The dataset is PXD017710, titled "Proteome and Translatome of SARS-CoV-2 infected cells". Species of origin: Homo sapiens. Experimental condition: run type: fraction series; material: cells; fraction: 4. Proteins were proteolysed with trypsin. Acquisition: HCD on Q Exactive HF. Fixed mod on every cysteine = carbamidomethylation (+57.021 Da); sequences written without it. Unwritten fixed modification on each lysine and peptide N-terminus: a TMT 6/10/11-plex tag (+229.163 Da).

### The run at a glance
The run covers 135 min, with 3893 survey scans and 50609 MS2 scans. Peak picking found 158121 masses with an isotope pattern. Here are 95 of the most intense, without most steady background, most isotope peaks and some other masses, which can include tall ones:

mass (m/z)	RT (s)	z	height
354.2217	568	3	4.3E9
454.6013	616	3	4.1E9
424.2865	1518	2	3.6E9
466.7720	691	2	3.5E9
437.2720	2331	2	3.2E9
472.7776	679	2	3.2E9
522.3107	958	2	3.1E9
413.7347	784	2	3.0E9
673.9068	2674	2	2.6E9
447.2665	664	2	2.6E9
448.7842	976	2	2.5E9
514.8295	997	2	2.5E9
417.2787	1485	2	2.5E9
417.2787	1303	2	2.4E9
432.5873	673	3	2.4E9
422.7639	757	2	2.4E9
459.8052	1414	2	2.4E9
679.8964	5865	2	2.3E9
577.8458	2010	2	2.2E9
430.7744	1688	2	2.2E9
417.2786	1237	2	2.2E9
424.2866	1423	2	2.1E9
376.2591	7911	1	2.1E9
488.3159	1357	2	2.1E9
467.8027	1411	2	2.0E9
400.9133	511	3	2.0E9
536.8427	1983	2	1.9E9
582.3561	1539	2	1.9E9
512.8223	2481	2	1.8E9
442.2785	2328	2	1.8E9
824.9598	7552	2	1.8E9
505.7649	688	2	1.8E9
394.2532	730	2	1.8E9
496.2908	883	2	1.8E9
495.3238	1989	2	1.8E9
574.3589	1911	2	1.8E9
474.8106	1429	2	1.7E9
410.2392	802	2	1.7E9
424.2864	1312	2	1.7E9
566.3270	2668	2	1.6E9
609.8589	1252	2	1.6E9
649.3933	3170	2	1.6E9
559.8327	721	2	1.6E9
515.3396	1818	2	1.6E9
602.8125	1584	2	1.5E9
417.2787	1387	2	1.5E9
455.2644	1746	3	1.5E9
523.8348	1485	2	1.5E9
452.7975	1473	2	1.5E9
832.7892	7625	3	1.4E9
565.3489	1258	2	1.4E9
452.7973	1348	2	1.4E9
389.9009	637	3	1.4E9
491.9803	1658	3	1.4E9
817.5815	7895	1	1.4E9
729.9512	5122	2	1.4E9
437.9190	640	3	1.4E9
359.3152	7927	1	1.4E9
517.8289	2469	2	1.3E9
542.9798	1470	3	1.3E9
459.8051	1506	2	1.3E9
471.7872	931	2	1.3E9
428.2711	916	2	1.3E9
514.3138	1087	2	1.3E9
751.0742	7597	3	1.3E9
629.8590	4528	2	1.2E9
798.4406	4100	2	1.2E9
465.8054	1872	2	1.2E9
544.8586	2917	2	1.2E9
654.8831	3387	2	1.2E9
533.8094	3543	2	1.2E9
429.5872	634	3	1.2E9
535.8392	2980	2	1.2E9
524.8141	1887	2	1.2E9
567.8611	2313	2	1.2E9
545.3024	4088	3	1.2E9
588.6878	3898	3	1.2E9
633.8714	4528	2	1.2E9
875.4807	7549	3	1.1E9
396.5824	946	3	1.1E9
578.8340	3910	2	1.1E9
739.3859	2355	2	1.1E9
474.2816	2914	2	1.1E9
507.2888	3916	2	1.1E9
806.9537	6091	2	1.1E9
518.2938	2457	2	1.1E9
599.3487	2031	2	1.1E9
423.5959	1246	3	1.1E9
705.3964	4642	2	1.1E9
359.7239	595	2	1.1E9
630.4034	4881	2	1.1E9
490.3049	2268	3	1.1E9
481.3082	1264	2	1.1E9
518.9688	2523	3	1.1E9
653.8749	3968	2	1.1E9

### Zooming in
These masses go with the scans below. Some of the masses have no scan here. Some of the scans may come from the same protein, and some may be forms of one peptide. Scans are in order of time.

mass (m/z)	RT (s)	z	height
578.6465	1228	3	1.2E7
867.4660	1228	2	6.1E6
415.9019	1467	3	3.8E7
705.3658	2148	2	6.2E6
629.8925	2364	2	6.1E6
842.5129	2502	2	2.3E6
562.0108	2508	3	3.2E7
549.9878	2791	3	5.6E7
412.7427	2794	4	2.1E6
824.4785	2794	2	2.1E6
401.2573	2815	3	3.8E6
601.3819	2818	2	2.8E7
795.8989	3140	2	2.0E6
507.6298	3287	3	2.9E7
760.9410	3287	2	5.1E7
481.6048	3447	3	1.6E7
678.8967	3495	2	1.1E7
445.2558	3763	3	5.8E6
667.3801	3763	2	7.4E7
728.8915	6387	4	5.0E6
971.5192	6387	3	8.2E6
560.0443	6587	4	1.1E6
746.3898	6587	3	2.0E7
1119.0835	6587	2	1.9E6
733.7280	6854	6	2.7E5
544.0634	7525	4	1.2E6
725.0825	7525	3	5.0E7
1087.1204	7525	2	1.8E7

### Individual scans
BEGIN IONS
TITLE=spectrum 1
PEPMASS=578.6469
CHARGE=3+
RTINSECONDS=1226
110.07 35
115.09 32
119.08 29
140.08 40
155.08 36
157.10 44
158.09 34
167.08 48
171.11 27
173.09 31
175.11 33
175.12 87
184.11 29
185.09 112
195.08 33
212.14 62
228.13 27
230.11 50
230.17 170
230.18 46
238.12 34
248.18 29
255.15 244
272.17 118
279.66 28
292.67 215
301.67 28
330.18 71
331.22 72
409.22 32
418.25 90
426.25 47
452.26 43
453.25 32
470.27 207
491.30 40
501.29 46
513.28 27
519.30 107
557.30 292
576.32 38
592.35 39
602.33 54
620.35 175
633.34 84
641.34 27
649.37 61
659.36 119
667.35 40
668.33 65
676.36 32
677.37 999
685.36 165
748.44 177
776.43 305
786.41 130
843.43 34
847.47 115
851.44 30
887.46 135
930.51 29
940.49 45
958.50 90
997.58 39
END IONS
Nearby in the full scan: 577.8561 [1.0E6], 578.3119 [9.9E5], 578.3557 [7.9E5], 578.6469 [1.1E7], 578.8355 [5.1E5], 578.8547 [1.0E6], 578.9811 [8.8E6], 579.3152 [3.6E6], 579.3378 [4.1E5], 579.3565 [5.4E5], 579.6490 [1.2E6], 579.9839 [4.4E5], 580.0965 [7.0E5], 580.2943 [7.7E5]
Best hit: TSTTGVATTQSPTPR
Assignment confidence: 0.99
Runners-up: none found
Ion assignments: int(AT-H2O) (155.08), int(GV) (157.10), y1-NH3 (158.09), int(SP-H2O) (167.08), int(VA) (171.11), int(AT) (173.09), y1 (175.12), int(SP) (185.09), int(GVA) (228.13), int(TQ) (230.11), whole tag (230.17), y2-NH3 (255.15), y2 (272.17), b1 (331.22), b2 (418.25), y4-H2O (452.26), y4-NH3 (453.25), y4 (470.27), a3 (491.30), b3-H2O (501.29), b3 (519.30), y5 (557.30), a4 (592.35), b4-H2O (602.33), b4 (620.35), a5 (649.37), b5-H2O (659.36), y6-H2O (667.35), y6-NH3 (668.33), b5 (677.37), y6 (685.36), a6 (748.44), b6 (776.43), y7 (786.41), b7 (847.47), y8 (887.46), b8-H2O (930.51), y9-H2O (940.49), y9 (958.50)

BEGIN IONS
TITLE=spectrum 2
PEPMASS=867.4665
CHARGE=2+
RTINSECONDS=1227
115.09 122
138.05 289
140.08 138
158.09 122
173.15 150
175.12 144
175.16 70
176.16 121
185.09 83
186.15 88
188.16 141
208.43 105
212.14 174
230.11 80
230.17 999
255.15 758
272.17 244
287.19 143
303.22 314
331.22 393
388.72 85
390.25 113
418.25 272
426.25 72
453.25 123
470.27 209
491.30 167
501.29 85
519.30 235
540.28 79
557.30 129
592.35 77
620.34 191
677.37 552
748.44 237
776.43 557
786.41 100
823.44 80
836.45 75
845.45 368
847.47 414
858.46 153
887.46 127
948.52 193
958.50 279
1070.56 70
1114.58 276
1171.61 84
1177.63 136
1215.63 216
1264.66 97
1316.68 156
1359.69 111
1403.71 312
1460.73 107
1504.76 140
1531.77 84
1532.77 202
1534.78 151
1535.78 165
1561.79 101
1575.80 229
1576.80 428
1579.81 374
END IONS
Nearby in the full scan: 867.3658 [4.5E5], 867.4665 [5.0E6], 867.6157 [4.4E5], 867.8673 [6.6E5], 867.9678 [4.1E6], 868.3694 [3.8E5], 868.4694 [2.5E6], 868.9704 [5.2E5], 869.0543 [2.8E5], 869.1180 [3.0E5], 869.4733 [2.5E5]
Same neutral mass as scan 1, at another charge and at about the same time. Shared peaks include that scan's b7, y1, y2, y4, y5, y7, y8 and y9.
Best hit: TSTTGVATTQSPTPR
Assignment confidence: 0.99
Runners-up: none found
Ion assignments: y1-NH3 (158.09), y1 (175.12), int(SP) (185.09), int(TQ) (230.11), whole tag (230.17), y2-NH3 (255.15), y2 (272.17), a1 (303.22), b1 (331.22), a2 (390.25), b2 (418.25), y4-NH3 (453.25), y4 (470.27), a3 (491.30), b3-H2O (501.29), b3 (519.30), y5-NH3 (540.28), y5 (557.30), a4 (592.35), b4 (620.34), b5 (677.37), a6 (748.44), b6 (776.43), y7 (786.41), b7 (847.47), prec-H2O^2 (858.46), y8 (887.46), b8 (948.52), y9 (958.50), y11 (1114.58), b10 (1177.63), y12 (1215.63), b11 (1264.66), y13 (1316.68), y14 (1403.71)

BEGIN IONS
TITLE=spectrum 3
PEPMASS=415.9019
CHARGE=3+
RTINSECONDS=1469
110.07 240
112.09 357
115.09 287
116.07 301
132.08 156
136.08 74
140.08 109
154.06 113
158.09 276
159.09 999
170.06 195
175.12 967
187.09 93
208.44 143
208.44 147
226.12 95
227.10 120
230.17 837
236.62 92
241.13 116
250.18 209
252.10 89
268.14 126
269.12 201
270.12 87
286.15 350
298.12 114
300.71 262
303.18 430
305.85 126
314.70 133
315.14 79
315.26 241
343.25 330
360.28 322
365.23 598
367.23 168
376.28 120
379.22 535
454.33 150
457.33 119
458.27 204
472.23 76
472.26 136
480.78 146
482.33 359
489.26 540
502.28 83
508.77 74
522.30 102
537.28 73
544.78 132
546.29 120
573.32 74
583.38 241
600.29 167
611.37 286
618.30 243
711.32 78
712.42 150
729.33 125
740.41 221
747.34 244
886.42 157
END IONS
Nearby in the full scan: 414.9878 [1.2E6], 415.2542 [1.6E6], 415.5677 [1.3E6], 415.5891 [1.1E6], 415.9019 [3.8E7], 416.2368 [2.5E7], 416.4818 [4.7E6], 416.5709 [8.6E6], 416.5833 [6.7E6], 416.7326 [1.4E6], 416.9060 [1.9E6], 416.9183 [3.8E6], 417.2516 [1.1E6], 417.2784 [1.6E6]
Best hit: LREEWQR
Assignment confidence: 0.99
Runners-up: none found
Ion assignments: imm. R-NH3 (112.09), y1-NH3 (158.09), imm. W (159.09), y1 (175.12), whole tag (230.17), y3-NH3^2 (236.62), b2^2 (250.18), y2-NH3 (286.15), y2 (303.18), b3^2 (314.70), int(WQ) (315.14), a1 (315.26), b1 (343.25), b4^2 (379.22), y3-NH3 (472.23), b5^2 (472.26), b2-NH3 (482.33), y3 (489.26), y4-H2O (600.29), b3-NH3 (611.37), y4 (618.30), y5-H2O (729.33), b4-NH3 (740.41), y5 (747.34), y6-NH3 (886.42)

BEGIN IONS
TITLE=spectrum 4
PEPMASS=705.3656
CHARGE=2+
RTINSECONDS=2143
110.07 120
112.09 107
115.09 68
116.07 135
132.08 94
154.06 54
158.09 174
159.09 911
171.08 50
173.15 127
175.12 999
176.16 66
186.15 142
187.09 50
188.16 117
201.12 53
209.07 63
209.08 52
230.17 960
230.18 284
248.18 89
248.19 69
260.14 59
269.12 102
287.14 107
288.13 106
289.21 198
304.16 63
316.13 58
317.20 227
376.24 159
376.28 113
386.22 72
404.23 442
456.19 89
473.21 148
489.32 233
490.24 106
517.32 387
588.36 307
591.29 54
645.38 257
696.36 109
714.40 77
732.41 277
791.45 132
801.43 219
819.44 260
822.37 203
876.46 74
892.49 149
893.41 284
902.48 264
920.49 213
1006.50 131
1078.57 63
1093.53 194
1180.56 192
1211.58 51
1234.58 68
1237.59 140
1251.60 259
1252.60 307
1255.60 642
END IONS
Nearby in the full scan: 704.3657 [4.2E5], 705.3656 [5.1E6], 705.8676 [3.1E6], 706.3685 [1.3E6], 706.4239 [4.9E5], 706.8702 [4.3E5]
Best hit: SSIAGSSTWER
Assignment confidence: 0.99
Runners-up: none found
Ion assignments: imm. R-NH3 (112.09), y1-NH3 (158.09), imm. W (159.09), y1 (175.12), int(SI) (201.12), whole tag (230.17), int(TW-CO) (260.14), y2-NH3 (287.14), int(TW) (288.13), a1 (289.21), y2 (304.16), int(WE) (316.13), b1 (317.20), a2 (376.24), b2-H2O (386.22), b2 (404.23), y3-NH3 (473.21), a3 (489.32), y3 (490.24), b3 (517.32), b4 (588.36), y4 (591.29), b5 (645.38), prec-H2O^2 (696.36), b6-H2O (714.40), b6 (732.41), a7 (791.45), b7-H2O (801.43), b7 (819.44), y7 (822.37), a8 (892.49), y8 (893.41), b8-H2O (902.48), b8 (920.49), y9 (1006.50), y10 (1093.53)

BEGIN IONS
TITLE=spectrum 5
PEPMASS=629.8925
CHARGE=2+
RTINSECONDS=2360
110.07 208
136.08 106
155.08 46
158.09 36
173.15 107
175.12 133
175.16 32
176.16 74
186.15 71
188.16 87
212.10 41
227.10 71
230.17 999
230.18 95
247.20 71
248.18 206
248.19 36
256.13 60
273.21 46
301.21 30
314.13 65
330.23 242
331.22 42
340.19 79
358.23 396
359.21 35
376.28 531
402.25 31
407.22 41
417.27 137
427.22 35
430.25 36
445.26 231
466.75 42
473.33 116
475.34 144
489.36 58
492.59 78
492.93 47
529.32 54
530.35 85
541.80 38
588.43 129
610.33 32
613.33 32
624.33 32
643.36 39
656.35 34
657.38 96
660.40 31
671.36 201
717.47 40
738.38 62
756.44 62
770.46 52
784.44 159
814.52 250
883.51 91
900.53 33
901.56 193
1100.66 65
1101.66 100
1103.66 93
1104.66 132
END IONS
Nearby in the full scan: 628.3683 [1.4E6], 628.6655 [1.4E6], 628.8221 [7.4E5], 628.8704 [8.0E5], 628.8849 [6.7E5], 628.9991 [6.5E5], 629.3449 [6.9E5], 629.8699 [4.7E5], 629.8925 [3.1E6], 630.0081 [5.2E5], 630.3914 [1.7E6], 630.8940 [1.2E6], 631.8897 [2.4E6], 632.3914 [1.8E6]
Best hit: QSPELVK
Assignment confidence: 0.99
Runners-up: none found
Ion assignments: whole tag (230.17), int(SPE) (314.13), a1 (330.23), int(PEL) (340.19), b1 (358.23), y1 (376.28), a2 (417.27), int(SPEL) (427.22), b2 (445.26), y2 (475.34), y3 (588.43), a4 (643.36), b4 (671.36), y4 (717.47), a5 (756.44), b5 (784.44), y5 (814.52), b6 (883.51), y6 (901.56)

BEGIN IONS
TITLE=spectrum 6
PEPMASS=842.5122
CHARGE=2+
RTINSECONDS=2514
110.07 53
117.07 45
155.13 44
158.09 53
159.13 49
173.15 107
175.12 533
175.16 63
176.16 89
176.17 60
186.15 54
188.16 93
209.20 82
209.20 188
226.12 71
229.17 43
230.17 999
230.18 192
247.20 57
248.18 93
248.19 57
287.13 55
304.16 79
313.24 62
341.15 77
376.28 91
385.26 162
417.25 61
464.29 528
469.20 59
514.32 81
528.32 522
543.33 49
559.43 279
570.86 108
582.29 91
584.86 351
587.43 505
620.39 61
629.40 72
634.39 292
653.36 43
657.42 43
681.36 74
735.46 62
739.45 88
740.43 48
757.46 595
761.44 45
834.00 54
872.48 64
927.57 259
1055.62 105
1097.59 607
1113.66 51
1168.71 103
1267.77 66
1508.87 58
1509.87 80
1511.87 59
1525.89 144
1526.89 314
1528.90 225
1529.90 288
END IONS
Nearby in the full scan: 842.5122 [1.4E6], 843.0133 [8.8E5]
Best hit: KPQDQLVIER
Assignment confidence: 0.99
Runners-up: none found
Ion assignments: y1-NH3 (158.09), y1 (175.12), int(PQ) (226.12), whole tag (230.17), y2-NH3 (287.13), y2 (304.16), int(PQD) (341.15), y3 (417.25), int(PQDQ) (469.20), b5^2 (528.32), a1 (559.43), int(PQDQL) (582.29), b6^2 (584.86), b1 (587.43), y5 (629.40), b7^2 (634.39), int(PQDQLV) (681.36), y6-H2O (739.45), y6-NH3 (740.43), y6 (757.46), prec-NH3^2 (834.00), y7 (872.48), b4 (927.57), b5 (1055.62), y9 (1097.59), b6 (1168.71), b7 (1267.77)

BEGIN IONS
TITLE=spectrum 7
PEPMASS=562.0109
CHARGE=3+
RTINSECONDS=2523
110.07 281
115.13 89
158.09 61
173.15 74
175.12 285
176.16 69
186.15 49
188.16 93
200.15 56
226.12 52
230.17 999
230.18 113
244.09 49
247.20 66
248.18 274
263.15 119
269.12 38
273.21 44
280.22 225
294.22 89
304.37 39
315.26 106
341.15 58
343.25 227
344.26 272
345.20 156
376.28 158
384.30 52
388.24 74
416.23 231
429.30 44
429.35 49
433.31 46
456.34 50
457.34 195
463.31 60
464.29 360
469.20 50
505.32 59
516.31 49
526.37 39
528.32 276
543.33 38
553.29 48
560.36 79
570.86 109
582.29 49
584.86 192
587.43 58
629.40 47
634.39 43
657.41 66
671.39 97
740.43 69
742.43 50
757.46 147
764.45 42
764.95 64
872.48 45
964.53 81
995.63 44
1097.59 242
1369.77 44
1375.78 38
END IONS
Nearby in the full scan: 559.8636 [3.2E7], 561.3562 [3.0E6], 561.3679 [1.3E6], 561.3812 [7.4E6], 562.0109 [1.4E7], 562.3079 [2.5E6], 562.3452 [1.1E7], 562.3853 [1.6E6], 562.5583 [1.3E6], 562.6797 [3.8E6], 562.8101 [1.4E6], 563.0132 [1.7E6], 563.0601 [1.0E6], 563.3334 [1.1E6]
The same neutral mass as scan 6, in a different charge state and at about the same time. The peaks in common include that scan's b5^2, b6^2, b7^2, y1, y5, y6, y7 and y9.
Best hit: KPQDQLVIER
Assignment confidence: 0.99
Runners-up: none found
Ion assignments: y1-NH3 (158.09), y1 (175.12), whole tag (230.17), b1^2 (294.22), int(PQD) (341.15), b4^2 (464.29), int(PQDQ) (469.20), y4 (516.31), b5^2 (528.32), int(PQDQL) (582.29), b6^2 (584.86), b1 (587.43), y5 (629.40), b7^2 (634.39), y6-NH3 (740.43), y6 (757.46), y7 (872.48), y9 (1097.59)

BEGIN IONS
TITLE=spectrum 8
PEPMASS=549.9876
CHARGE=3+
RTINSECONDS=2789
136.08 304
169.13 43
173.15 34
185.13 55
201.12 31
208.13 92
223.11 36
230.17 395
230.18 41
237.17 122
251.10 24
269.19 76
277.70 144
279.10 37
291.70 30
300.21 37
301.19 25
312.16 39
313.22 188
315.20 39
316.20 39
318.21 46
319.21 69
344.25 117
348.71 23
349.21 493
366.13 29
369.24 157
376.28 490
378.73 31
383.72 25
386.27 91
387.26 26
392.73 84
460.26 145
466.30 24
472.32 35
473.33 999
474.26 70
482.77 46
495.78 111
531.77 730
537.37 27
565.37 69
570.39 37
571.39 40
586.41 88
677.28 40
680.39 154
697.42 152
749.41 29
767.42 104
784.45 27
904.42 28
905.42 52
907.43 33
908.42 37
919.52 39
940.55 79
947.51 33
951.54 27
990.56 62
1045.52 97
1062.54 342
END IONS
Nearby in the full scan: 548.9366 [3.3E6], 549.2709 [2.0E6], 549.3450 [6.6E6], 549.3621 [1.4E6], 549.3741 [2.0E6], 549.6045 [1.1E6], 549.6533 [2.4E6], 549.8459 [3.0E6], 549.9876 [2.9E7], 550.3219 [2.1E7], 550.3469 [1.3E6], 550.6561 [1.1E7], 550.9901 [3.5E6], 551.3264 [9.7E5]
Best hit: RPVDSYDIPK
Assignment confidence: 0.99
Runners-up: none found
Ion assignments: imm. Y (136.08), int(SY-CO) (223.11), whole tag (230.17), y2^2 (237.17), int(SY) (251.10), int(YD) (279.10), b3^2 (291.70), int(PVD) (312.16), b4^2 (349.21), int(DSY) (366.13), y1 (376.28), b5-H2O^2 (383.72), b1 (386.27), b5^2 (392.73), b2-NH3 (466.30), y2 (473.33), b6^2 (474.26), b7^2 (531.77), b3-NH3 (565.37), y3 (586.41), int(PVDSYD) (677.28), b4-NH3 (680.39), b4 (697.42), b5-NH3 (767.42), b5 (784.45), a6 (919.52), b6 (947.51), y6 (951.54), b7-NH3 (1045.52), b7 (1062.54)

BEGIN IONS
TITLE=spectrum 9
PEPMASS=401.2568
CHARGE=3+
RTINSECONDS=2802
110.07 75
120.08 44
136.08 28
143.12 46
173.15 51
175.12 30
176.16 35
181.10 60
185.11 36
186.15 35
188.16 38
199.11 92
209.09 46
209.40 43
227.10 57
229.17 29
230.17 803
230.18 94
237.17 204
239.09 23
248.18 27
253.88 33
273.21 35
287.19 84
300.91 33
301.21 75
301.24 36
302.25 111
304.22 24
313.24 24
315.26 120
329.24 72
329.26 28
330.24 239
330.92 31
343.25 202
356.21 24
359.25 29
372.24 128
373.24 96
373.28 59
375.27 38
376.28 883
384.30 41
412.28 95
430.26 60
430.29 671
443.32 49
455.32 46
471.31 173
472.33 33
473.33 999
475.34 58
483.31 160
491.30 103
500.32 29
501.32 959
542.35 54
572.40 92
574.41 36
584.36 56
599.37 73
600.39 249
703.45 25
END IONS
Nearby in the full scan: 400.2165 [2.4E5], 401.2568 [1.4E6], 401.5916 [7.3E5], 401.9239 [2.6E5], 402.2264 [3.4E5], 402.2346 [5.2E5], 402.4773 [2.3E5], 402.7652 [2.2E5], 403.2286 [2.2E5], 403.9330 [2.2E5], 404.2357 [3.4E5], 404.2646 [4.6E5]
Best hit: ISAVEPK
Assignment confidence: 0.99
Runners-up: none found
Ion assignments: int(EP-CO) (199.11), int(EP-H2O) (209.09), int(EP) (227.10), whole tag (230.17), y2^2 (237.17), a1 (315.26), b1 (343.25), y1-NH3 (359.25), y1 (376.28), b2-H2O (412.28), y6^2 (430.26), b2 (430.29), y2-H2O (455.32), y2 (473.33), b3-H2O (483.31), b3 (501.32), a4 (572.40), y3-H2O (584.36), b4 (600.39)

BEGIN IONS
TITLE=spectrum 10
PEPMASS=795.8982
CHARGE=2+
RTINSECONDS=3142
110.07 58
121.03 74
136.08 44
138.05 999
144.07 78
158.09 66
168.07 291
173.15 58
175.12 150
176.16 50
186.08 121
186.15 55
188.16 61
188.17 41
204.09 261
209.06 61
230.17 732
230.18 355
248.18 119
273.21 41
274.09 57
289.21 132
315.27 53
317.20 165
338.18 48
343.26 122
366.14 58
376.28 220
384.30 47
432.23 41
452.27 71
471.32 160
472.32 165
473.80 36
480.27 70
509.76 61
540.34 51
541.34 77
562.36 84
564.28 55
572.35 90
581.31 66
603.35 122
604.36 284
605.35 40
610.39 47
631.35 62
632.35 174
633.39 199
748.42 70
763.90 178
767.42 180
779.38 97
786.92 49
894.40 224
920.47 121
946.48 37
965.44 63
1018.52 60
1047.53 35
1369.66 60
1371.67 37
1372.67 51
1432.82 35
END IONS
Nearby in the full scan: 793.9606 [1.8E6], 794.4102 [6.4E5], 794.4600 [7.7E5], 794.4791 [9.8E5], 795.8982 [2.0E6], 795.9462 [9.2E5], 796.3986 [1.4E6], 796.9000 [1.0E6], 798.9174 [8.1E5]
Best hit: SYTM[Oxidation]DDAWK
Assignment confidence: 0.90
Runners-up: none found
Ion assignments: imm. Y (136.08), whole tag (230.17), a1 (289.21), b1 (317.20), y1 (376.28), y5^2 (432.23), a2 (452.27), b2 (480.27), y2 (562.36), b3 (581.31), y3 (633.39), y4 (748.42), prec-CH4SO^2 (763.90), b5-CH4SO (779.38), b6-CH4SO (894.40), y6-CH4SO (946.48), b7-CH4SO (965.44), y7-CH4SO (1047.53)

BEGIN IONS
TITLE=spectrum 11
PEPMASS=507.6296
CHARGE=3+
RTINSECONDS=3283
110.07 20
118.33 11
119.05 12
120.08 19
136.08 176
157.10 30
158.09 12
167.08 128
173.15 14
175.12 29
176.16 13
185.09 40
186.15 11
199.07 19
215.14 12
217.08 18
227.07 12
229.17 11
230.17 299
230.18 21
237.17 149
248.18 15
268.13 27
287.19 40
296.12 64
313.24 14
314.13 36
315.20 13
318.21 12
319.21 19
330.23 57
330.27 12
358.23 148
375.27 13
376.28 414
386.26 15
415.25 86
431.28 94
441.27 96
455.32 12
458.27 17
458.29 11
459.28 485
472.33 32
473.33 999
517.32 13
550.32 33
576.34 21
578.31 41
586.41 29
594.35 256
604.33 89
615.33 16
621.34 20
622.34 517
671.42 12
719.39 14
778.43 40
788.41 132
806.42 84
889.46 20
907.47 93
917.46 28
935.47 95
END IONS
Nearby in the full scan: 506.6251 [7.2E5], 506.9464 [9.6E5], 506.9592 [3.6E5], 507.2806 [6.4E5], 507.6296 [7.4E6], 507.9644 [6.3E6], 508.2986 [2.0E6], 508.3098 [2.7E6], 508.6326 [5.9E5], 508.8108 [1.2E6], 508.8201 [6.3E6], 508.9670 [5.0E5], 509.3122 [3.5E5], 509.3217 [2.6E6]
Best hit: GATYPSEIPK
Assignment confidence: 0.99
Runners-up: none found
Ion assignments: imm. Y (136.08), int(PS-CO) (157.10), int(PS-H2O) (167.08), int(PS) (185.09), int(SE-H2O) (199.07), int(SE) (217.08), whole tag (230.17), y2^2 (237.17), b1 (287.19), int(PSE-H2O) (296.12), int(PSE) (314.13), a2 (330.23), b2 (358.23), y1 (376.28), a3 (431.28), b3-H2O (441.27), y2-H2O (455.32), b3 (459.28), y2 (473.33), y3 (586.41), a4 (594.35), b4-H2O (604.33), b4 (622.34), b5 (719.39), a6 (778.43), b6-H2O (788.41), b6 (806.42), a7 (907.47), b7-H2O (917.46), b7 (935.47)

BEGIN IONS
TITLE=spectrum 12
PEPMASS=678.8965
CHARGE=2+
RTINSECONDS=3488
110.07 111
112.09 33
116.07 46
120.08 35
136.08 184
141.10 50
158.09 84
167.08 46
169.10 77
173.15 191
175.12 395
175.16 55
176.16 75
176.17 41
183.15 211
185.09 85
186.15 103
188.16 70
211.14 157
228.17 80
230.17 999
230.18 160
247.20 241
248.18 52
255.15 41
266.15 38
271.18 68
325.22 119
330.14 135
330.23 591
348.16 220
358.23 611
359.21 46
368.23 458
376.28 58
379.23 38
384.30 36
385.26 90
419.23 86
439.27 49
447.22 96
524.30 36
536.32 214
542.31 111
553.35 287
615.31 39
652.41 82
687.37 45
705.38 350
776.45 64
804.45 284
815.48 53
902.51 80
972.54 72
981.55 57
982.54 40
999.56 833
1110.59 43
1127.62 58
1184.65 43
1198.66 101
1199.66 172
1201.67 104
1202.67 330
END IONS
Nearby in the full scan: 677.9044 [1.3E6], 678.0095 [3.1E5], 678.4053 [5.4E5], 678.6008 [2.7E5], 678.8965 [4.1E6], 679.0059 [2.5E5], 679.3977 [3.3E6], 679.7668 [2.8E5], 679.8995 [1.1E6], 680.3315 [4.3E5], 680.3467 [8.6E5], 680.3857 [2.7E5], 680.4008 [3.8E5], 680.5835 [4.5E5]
Best hit: QPSYVPAPLR
Assignment confidence: 0.99
Runners-up: none found
Ion assignments: imm. R-NH3 (112.09), imm. Y (136.08), int(PA-CO) (141.10), y1-NH3 (158.09), int(PS-H2O) (167.08), int(PA) (169.10), y1 (175.12), int(PL-CO) (183.15), int(PS) (185.09), int(PL) (211.14), whole tag (230.17), int(PAP) (266.15), y2-NH3 (271.18), int(PSY-H2O) (330.14), a1 (330.23), int(PSY) (348.16), b1 (358.23), y3-NH3 (368.23), int(PAPL) (379.23), y3 (385.26), y4-NH3 (439.27), int(PSYV) (447.22), b3-H2O (524.30), y5-NH3 (536.32), b3 (542.31), y5 (553.35), int(PSYVPA) (615.31), y6 (652.41), b4-H2O (687.37), b4 (705.38), a5 (776.45), b5 (804.45), y7 (815.48), y8 (902.51), b7 (972.54), y9-H2O (981.55), y9-NH3 (982.54), y9 (999.56)

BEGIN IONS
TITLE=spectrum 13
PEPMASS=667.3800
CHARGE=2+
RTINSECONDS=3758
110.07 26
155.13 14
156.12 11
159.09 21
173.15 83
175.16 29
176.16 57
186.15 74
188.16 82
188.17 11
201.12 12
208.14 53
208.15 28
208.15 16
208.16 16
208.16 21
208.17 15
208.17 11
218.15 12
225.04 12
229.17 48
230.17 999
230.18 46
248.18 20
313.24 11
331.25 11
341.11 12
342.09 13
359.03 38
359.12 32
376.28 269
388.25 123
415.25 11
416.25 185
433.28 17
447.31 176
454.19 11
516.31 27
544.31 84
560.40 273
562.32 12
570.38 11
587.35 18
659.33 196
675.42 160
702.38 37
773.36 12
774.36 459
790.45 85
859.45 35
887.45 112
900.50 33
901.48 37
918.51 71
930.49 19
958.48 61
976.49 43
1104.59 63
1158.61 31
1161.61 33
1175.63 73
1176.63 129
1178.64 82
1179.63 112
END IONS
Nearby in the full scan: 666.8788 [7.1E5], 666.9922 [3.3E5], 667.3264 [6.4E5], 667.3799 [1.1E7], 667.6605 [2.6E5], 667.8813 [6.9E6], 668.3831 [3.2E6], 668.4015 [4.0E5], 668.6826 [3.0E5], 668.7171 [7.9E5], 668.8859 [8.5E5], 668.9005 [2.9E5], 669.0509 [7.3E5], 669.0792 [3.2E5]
Best hit: WQDDLAK
Assignment confidence: 0.99
Runners-up: none found
Ion assignments: imm. W (159.09), whole tag (230.17), int(QDD) (359.12), y1 (376.28), a1 (388.25), b1 (416.25), y2 (447.31), a2 (516.31), b2 (544.31), y3 (560.40), b3 (659.33), y4 (675.42), b4 (774.36), y5 (790.45), a5 (859.45), b5 (887.45), y6-H2O (900.50), y6-NH3 (901.48), y6 (918.51), a6 (930.49), b6 (958.48)

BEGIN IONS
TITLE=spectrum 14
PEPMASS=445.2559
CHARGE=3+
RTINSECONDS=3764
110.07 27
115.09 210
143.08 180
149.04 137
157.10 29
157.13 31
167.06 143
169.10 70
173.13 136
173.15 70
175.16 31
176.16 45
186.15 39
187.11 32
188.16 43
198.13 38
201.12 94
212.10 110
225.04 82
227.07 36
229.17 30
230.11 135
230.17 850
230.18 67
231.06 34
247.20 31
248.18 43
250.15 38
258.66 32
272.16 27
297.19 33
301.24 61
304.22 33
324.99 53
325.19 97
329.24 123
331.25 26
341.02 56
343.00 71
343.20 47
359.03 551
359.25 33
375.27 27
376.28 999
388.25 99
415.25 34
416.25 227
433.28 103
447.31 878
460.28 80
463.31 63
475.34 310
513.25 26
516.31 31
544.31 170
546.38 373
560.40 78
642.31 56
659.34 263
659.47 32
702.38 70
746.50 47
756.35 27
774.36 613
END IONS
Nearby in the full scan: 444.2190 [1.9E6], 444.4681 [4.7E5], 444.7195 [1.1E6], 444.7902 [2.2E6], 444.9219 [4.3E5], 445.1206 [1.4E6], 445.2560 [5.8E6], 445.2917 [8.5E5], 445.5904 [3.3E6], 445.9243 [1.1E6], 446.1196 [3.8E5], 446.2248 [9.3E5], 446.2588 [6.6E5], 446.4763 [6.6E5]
Same neutral mass as scan 13, at another charge and at about the same time. Shared peaks include scan 13's b1, b2, b3, b4, y1, y2 and y3.
Best hit: WQDDLAK
Assignment confidence: 0.99
Runners-up: none found
Ion assignments: whole tag (230.17), int(DD) (231.06), y1-NH3 (359.25), y1 (376.28), a1 (388.25), b1 (416.25), y2 (447.31), a2 (516.31), b2 (544.31), y3 (560.40), b3-NH3 (642.31), b3 (659.34), b4-H2O (756.35), b4 (774.36)

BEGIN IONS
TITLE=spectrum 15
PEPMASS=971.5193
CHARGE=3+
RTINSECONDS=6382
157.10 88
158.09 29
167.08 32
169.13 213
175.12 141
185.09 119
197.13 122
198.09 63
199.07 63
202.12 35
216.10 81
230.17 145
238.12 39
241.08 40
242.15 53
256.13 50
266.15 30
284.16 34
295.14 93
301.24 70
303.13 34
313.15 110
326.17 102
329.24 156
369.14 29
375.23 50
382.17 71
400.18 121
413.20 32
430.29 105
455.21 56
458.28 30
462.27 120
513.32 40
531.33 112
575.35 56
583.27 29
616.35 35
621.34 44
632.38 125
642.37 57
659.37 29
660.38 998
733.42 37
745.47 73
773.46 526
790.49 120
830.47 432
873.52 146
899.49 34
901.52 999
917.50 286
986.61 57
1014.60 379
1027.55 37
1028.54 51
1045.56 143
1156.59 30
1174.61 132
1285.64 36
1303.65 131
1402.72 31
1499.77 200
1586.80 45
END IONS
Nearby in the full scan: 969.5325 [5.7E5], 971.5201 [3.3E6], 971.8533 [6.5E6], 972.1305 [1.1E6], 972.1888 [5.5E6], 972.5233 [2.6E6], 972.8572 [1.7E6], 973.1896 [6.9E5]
Best hit: VTTEIQLPSQSPVEEQSPASLSSLR
Assignment confidence: 0.99
Runners-up: none found
Ion assignments: int(PS-CO) (157.10), y1-NH3 (158.09), int(PS-H2O) (167.08), int(PV-CO) (169.13), y1 (175.12), int(PS) (185.09), int(PV) (197.13), int(SQ-H2O) (198.09), int(SQ) (216.10), whole tag (230.17), int(SPA-H2O) (238.12), int(IQ) (242.15), int(SPA) (256.13), int(SPV-H2O) (266.15), int(SPV) (284.16), int(PSQ-H2O) (295.14), a1 (301.24), int(SQS) (303.13), int(PSQ) (313.15), int(PVE) (326.17), b1 (329.24), y3 (375.23), int(PSQS) (400.18), int(SPVE) (413.20), b2 (430.29), int(PVEE) (455.21), y4 (462.27), b3-H2O (513.32), b3 (531.33), y5 (575.35), int(PVEEQ) (583.27), a4 (632.38), b4-H2O (642.37), b4 (660.38), y7 (733.42), a5 (745.47), b5 (773.46), y8 (830.47), a6 (873.52), y9-H2O (899.49), b6 (901.52), y9 (917.50), a7 (986.61), b7 (1014.60), y10-H2O (1027.55), y10-NH3 (1028.54), y10 (1045.56), y11-H2O (1156.59), y11 (1174.61), y12-H2O (1285.64), y12 (1303.65), y13 (1402.72), y14 (1499.77), y15 (1586.80)

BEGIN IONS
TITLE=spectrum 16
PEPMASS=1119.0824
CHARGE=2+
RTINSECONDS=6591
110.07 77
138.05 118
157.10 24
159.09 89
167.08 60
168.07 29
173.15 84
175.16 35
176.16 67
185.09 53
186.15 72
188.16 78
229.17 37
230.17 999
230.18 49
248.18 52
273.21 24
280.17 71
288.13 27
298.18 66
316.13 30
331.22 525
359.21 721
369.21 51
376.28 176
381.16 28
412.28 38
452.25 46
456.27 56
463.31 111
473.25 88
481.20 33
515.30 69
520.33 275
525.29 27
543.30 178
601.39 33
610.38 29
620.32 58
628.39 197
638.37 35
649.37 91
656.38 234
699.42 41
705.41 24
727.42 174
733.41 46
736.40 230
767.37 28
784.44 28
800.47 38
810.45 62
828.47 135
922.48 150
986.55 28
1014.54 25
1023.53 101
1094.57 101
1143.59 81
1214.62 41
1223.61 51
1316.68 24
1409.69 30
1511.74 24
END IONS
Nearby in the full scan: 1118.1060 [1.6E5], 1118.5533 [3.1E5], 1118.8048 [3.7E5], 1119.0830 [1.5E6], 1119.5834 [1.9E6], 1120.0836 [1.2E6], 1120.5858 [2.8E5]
Best hit: EPSLATWEATWSEGSK
Assignment confidence: 0.99
Runners-up: none found
Ion assignments: int(PS-CO) (157.10), imm. W (159.09), int(PS-H2O) (167.08), int(PS) (185.09), whole tag (230.17), int(PSL-H2O) (280.17), int(TW) (288.13), int(PSL) (298.18), int(WE) (316.13), a1 (331.22), b1 (359.21), int(PSLA) (369.21), y1 (376.28), b2 (456.27), y2 (463.31), a3 (515.30), y3 (520.33), b3-H2O (525.29), b3 (543.30), a4 (628.39), b4-H2O (638.37), y4 (649.37), b4 (656.38), a5 (699.42), b5 (727.42), y5 (736.40), a6 (800.47), b6-H2O (810.45), b6 (828.47), y6 (922.48), a7 (986.55), b7 (1014.54), y7 (1023.53), y8 (1094.57), b8 (1143.59), b9 (1214.62), y9 (1223.61), y10 (1409.69)

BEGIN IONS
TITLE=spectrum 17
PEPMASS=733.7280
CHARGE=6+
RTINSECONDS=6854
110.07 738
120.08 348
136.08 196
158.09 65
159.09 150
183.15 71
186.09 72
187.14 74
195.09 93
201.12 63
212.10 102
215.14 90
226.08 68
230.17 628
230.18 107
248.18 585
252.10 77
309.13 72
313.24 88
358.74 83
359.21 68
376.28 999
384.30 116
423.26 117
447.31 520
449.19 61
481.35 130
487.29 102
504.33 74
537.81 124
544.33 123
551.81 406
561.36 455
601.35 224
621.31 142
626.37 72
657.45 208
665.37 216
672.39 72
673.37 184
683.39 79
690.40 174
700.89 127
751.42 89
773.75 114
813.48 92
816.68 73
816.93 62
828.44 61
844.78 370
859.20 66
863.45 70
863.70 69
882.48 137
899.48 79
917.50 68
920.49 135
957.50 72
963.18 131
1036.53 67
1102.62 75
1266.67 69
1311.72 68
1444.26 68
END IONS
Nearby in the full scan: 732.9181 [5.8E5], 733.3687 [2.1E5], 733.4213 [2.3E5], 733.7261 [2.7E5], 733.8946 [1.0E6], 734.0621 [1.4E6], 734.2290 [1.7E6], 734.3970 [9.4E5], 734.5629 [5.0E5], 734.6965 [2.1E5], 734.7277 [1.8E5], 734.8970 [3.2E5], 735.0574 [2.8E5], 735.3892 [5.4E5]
Best hit: KEEQEVQATLESEEVDLNAGLHGNWTLENAKAR picked at isotope +1
Assignment confidence: 0.75
Runners-up: something else (0.25)
Ion assignments: imm. H (110.07), y1-NH3 (158.09), imm. W (159.09), whole tag (230.17), int(HGN) (309.13), b2^2 (358.74), b3^2 (423.26), b4^2 (487.29), b5^2 (551.81), b6^2 (601.35), b7^2 (665.37), int(ENAK) (672.39), b8^2 (700.89), b9^2 (751.42), b14-NH3^2 (1036.53), b5 (1102.62)

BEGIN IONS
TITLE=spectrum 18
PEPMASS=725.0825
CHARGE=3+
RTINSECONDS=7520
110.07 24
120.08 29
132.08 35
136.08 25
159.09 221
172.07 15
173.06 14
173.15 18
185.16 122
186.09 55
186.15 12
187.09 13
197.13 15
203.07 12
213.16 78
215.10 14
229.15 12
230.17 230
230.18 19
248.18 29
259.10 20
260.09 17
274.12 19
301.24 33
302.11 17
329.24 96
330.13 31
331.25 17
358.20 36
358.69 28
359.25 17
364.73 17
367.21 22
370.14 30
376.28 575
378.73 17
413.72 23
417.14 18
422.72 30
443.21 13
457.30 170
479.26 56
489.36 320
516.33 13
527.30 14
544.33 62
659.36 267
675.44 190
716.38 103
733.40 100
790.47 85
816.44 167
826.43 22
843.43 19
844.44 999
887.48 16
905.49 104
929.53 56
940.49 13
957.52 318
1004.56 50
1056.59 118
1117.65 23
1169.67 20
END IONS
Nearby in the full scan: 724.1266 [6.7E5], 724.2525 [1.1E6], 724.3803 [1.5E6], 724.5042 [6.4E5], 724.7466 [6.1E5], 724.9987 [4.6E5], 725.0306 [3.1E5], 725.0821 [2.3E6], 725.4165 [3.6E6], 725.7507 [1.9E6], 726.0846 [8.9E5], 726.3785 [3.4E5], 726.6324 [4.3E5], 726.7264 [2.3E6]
Best hit: VQSDGQIVLVDDWIK
Assignment confidence: 0.99
Runners-up: none found
Ion assignments: imm. W (159.09), int(DG) (173.06), int(IV-CO) (185.16), int(GQ) (186.09), int(SD) (203.07), int(IV) (213.16), int(VD) (215.10), whole tag (230.17), int(SDG) (260.09), int(DW-CO) (274.12), a1 (301.24), int(DW) (302.11), b1 (329.24), int(VDD) (330.13), y1-NH3 (359.25), y1 (376.28), int(DDW) (417.14), int(LVDD) (443.21), b2 (457.30), y2 (489.36), a3 (516.33), b3-NH3 (527.30), b3 (544.33), b4 (659.36), y3 (675.44), b5 (716.38), y4 (790.47), a6 (816.44), b6-H2O (826.43), b6 (844.44), y5-H2O (887.48), y5 (905.49), a7 (929.53), b7-NH3 (940.49), b7 (957.52), y6 (1004.56), b8 (1056.59), y7 (1117.65), b9 (1169.67)

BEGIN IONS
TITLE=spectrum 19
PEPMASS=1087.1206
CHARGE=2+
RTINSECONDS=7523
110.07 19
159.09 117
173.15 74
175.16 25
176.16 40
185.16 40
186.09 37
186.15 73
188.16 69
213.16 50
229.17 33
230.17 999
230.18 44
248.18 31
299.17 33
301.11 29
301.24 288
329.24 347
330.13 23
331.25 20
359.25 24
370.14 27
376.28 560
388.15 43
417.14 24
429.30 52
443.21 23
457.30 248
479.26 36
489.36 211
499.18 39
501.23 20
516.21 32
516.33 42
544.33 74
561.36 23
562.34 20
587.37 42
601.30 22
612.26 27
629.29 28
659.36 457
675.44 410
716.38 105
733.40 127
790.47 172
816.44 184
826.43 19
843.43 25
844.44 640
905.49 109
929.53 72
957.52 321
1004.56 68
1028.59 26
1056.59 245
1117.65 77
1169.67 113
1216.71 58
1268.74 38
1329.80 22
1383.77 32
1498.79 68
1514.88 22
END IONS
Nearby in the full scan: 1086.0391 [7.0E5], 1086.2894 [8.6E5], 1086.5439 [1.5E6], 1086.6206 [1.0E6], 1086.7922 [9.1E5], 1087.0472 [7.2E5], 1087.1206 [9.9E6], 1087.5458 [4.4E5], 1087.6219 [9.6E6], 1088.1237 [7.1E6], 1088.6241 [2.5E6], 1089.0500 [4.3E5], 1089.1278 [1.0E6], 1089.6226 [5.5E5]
The same neutral mass as scan 18, in a different charge state and at about the same time. Recurring here: that scan's b9, y1, y2, y3, y4, y5, y6 and y7.
Best hit: VQSDGQIVLVDDWIK
Assignment confidence: 0.99
Runners-up: none found
Ion assignments: imm. W (159.09), int(IV-CO) (185.16), int(GQ) (186.09), int(IV) (213.16), whole tag (230.17), int(GQI) (299.17), int(DGQ) (301.11), a1 (301.24), b1 (329.24), int(VDD) (330.13), y1-NH3 (359.25), y1 (376.28), int(QSDG) (388.15), int(DDW) (417.14), a2 (429.30), int(LVDD) (443.21), b2 (457.30), y2 (489.36), int(VDDW) (516.21), a3 (516.33), b3 (544.33), b4 (659.36), y3 (675.44), b5 (716.38), y4 (790.47), a6 (816.44), b6-H2O (826.43), b6 (844.44), y5 (905.49), a7 (929.53), b7 (957.52), y6 (1004.56), a8 (1028.59), b8 (1056.59), y7 (1117.65), b9 (1169.67), y8 (1216.71), b10 (1268.74), y9 (1329.80), b11 (1383.77), b12 (1498.79), y11 (1514.88)

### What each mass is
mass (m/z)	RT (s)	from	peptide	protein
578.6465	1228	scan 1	TSTTGVATTQSPTPR	LMO7
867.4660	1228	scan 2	TSTTGVATTQSPTPR	LMO7
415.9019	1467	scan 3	LREEWQR	LMO7
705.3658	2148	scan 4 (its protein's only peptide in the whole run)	SSIAGSSTWER	SLC29A1 (rests on one peptide)
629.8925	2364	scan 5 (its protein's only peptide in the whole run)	QSPELVK	OS9 (rests on one peptide)
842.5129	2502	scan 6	KPQDQLVIER	LMO7
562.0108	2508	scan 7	KPQDQLVIER	LMO7
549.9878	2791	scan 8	RPVDSYDIPK	LMO7
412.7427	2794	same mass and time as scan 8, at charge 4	RPVDSYDIPK	LMO7
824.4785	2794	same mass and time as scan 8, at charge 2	RPVDSYDIPK	LMO7
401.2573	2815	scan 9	ISAVEPK	LMO7
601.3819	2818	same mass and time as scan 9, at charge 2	ISAVEPK	LMO7
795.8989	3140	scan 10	SYTM[Oxidation]DDAWK	LMO7
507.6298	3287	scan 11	GATYPSEIPK	LMO7
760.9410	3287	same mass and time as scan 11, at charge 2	GATYPSEIPK	LMO7
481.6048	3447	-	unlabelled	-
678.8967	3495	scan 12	QPSYVPAPLR	LMO7
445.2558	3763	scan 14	WQDDLAK	LMO7
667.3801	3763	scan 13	WQDDLAK	LMO7
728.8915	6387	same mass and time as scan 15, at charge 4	VTTEIQLPSQSPVEEQSPASLSSLR	LMO7
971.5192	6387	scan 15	VTTEIQLPSQSPVEEQSPASLSSLR	LMO7
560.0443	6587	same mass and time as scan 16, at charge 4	EPSLATWEATWSEGSK	LMO7
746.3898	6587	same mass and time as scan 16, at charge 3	EPSLATWEATWSEGSK	LMO7
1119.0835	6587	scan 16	EPSLATWEATWSEGSK	LMO7
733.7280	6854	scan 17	KEEQEVQATLESEEVDLNAGLHGNWTLENAKAR picked at isotope +1 (uncertain)	DHX9, if the peptide is right
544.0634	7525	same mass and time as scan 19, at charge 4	VQSDGQIVLVDDWIK	DHX9
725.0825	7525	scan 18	VQSDGQIVLVDDWIK	DHX9
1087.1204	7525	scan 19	VQSDGQIVLVDDWIK	DHX9

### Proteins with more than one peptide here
- Scans 1, 2, 3, 6, 7, 8, 9, 10, 11, 12, 13, 14, 15 and 16: 11 peptides of LIM domain only protein 7 (LMO7, Q8WWI1). These scans cover residues 299-305, 320-329, 738-744, 835-844, 857-881, 930-938, 1256-1262, 1293-1308, 1337-1346, 1396-1405 and 1576-1590 of its 1683 residues.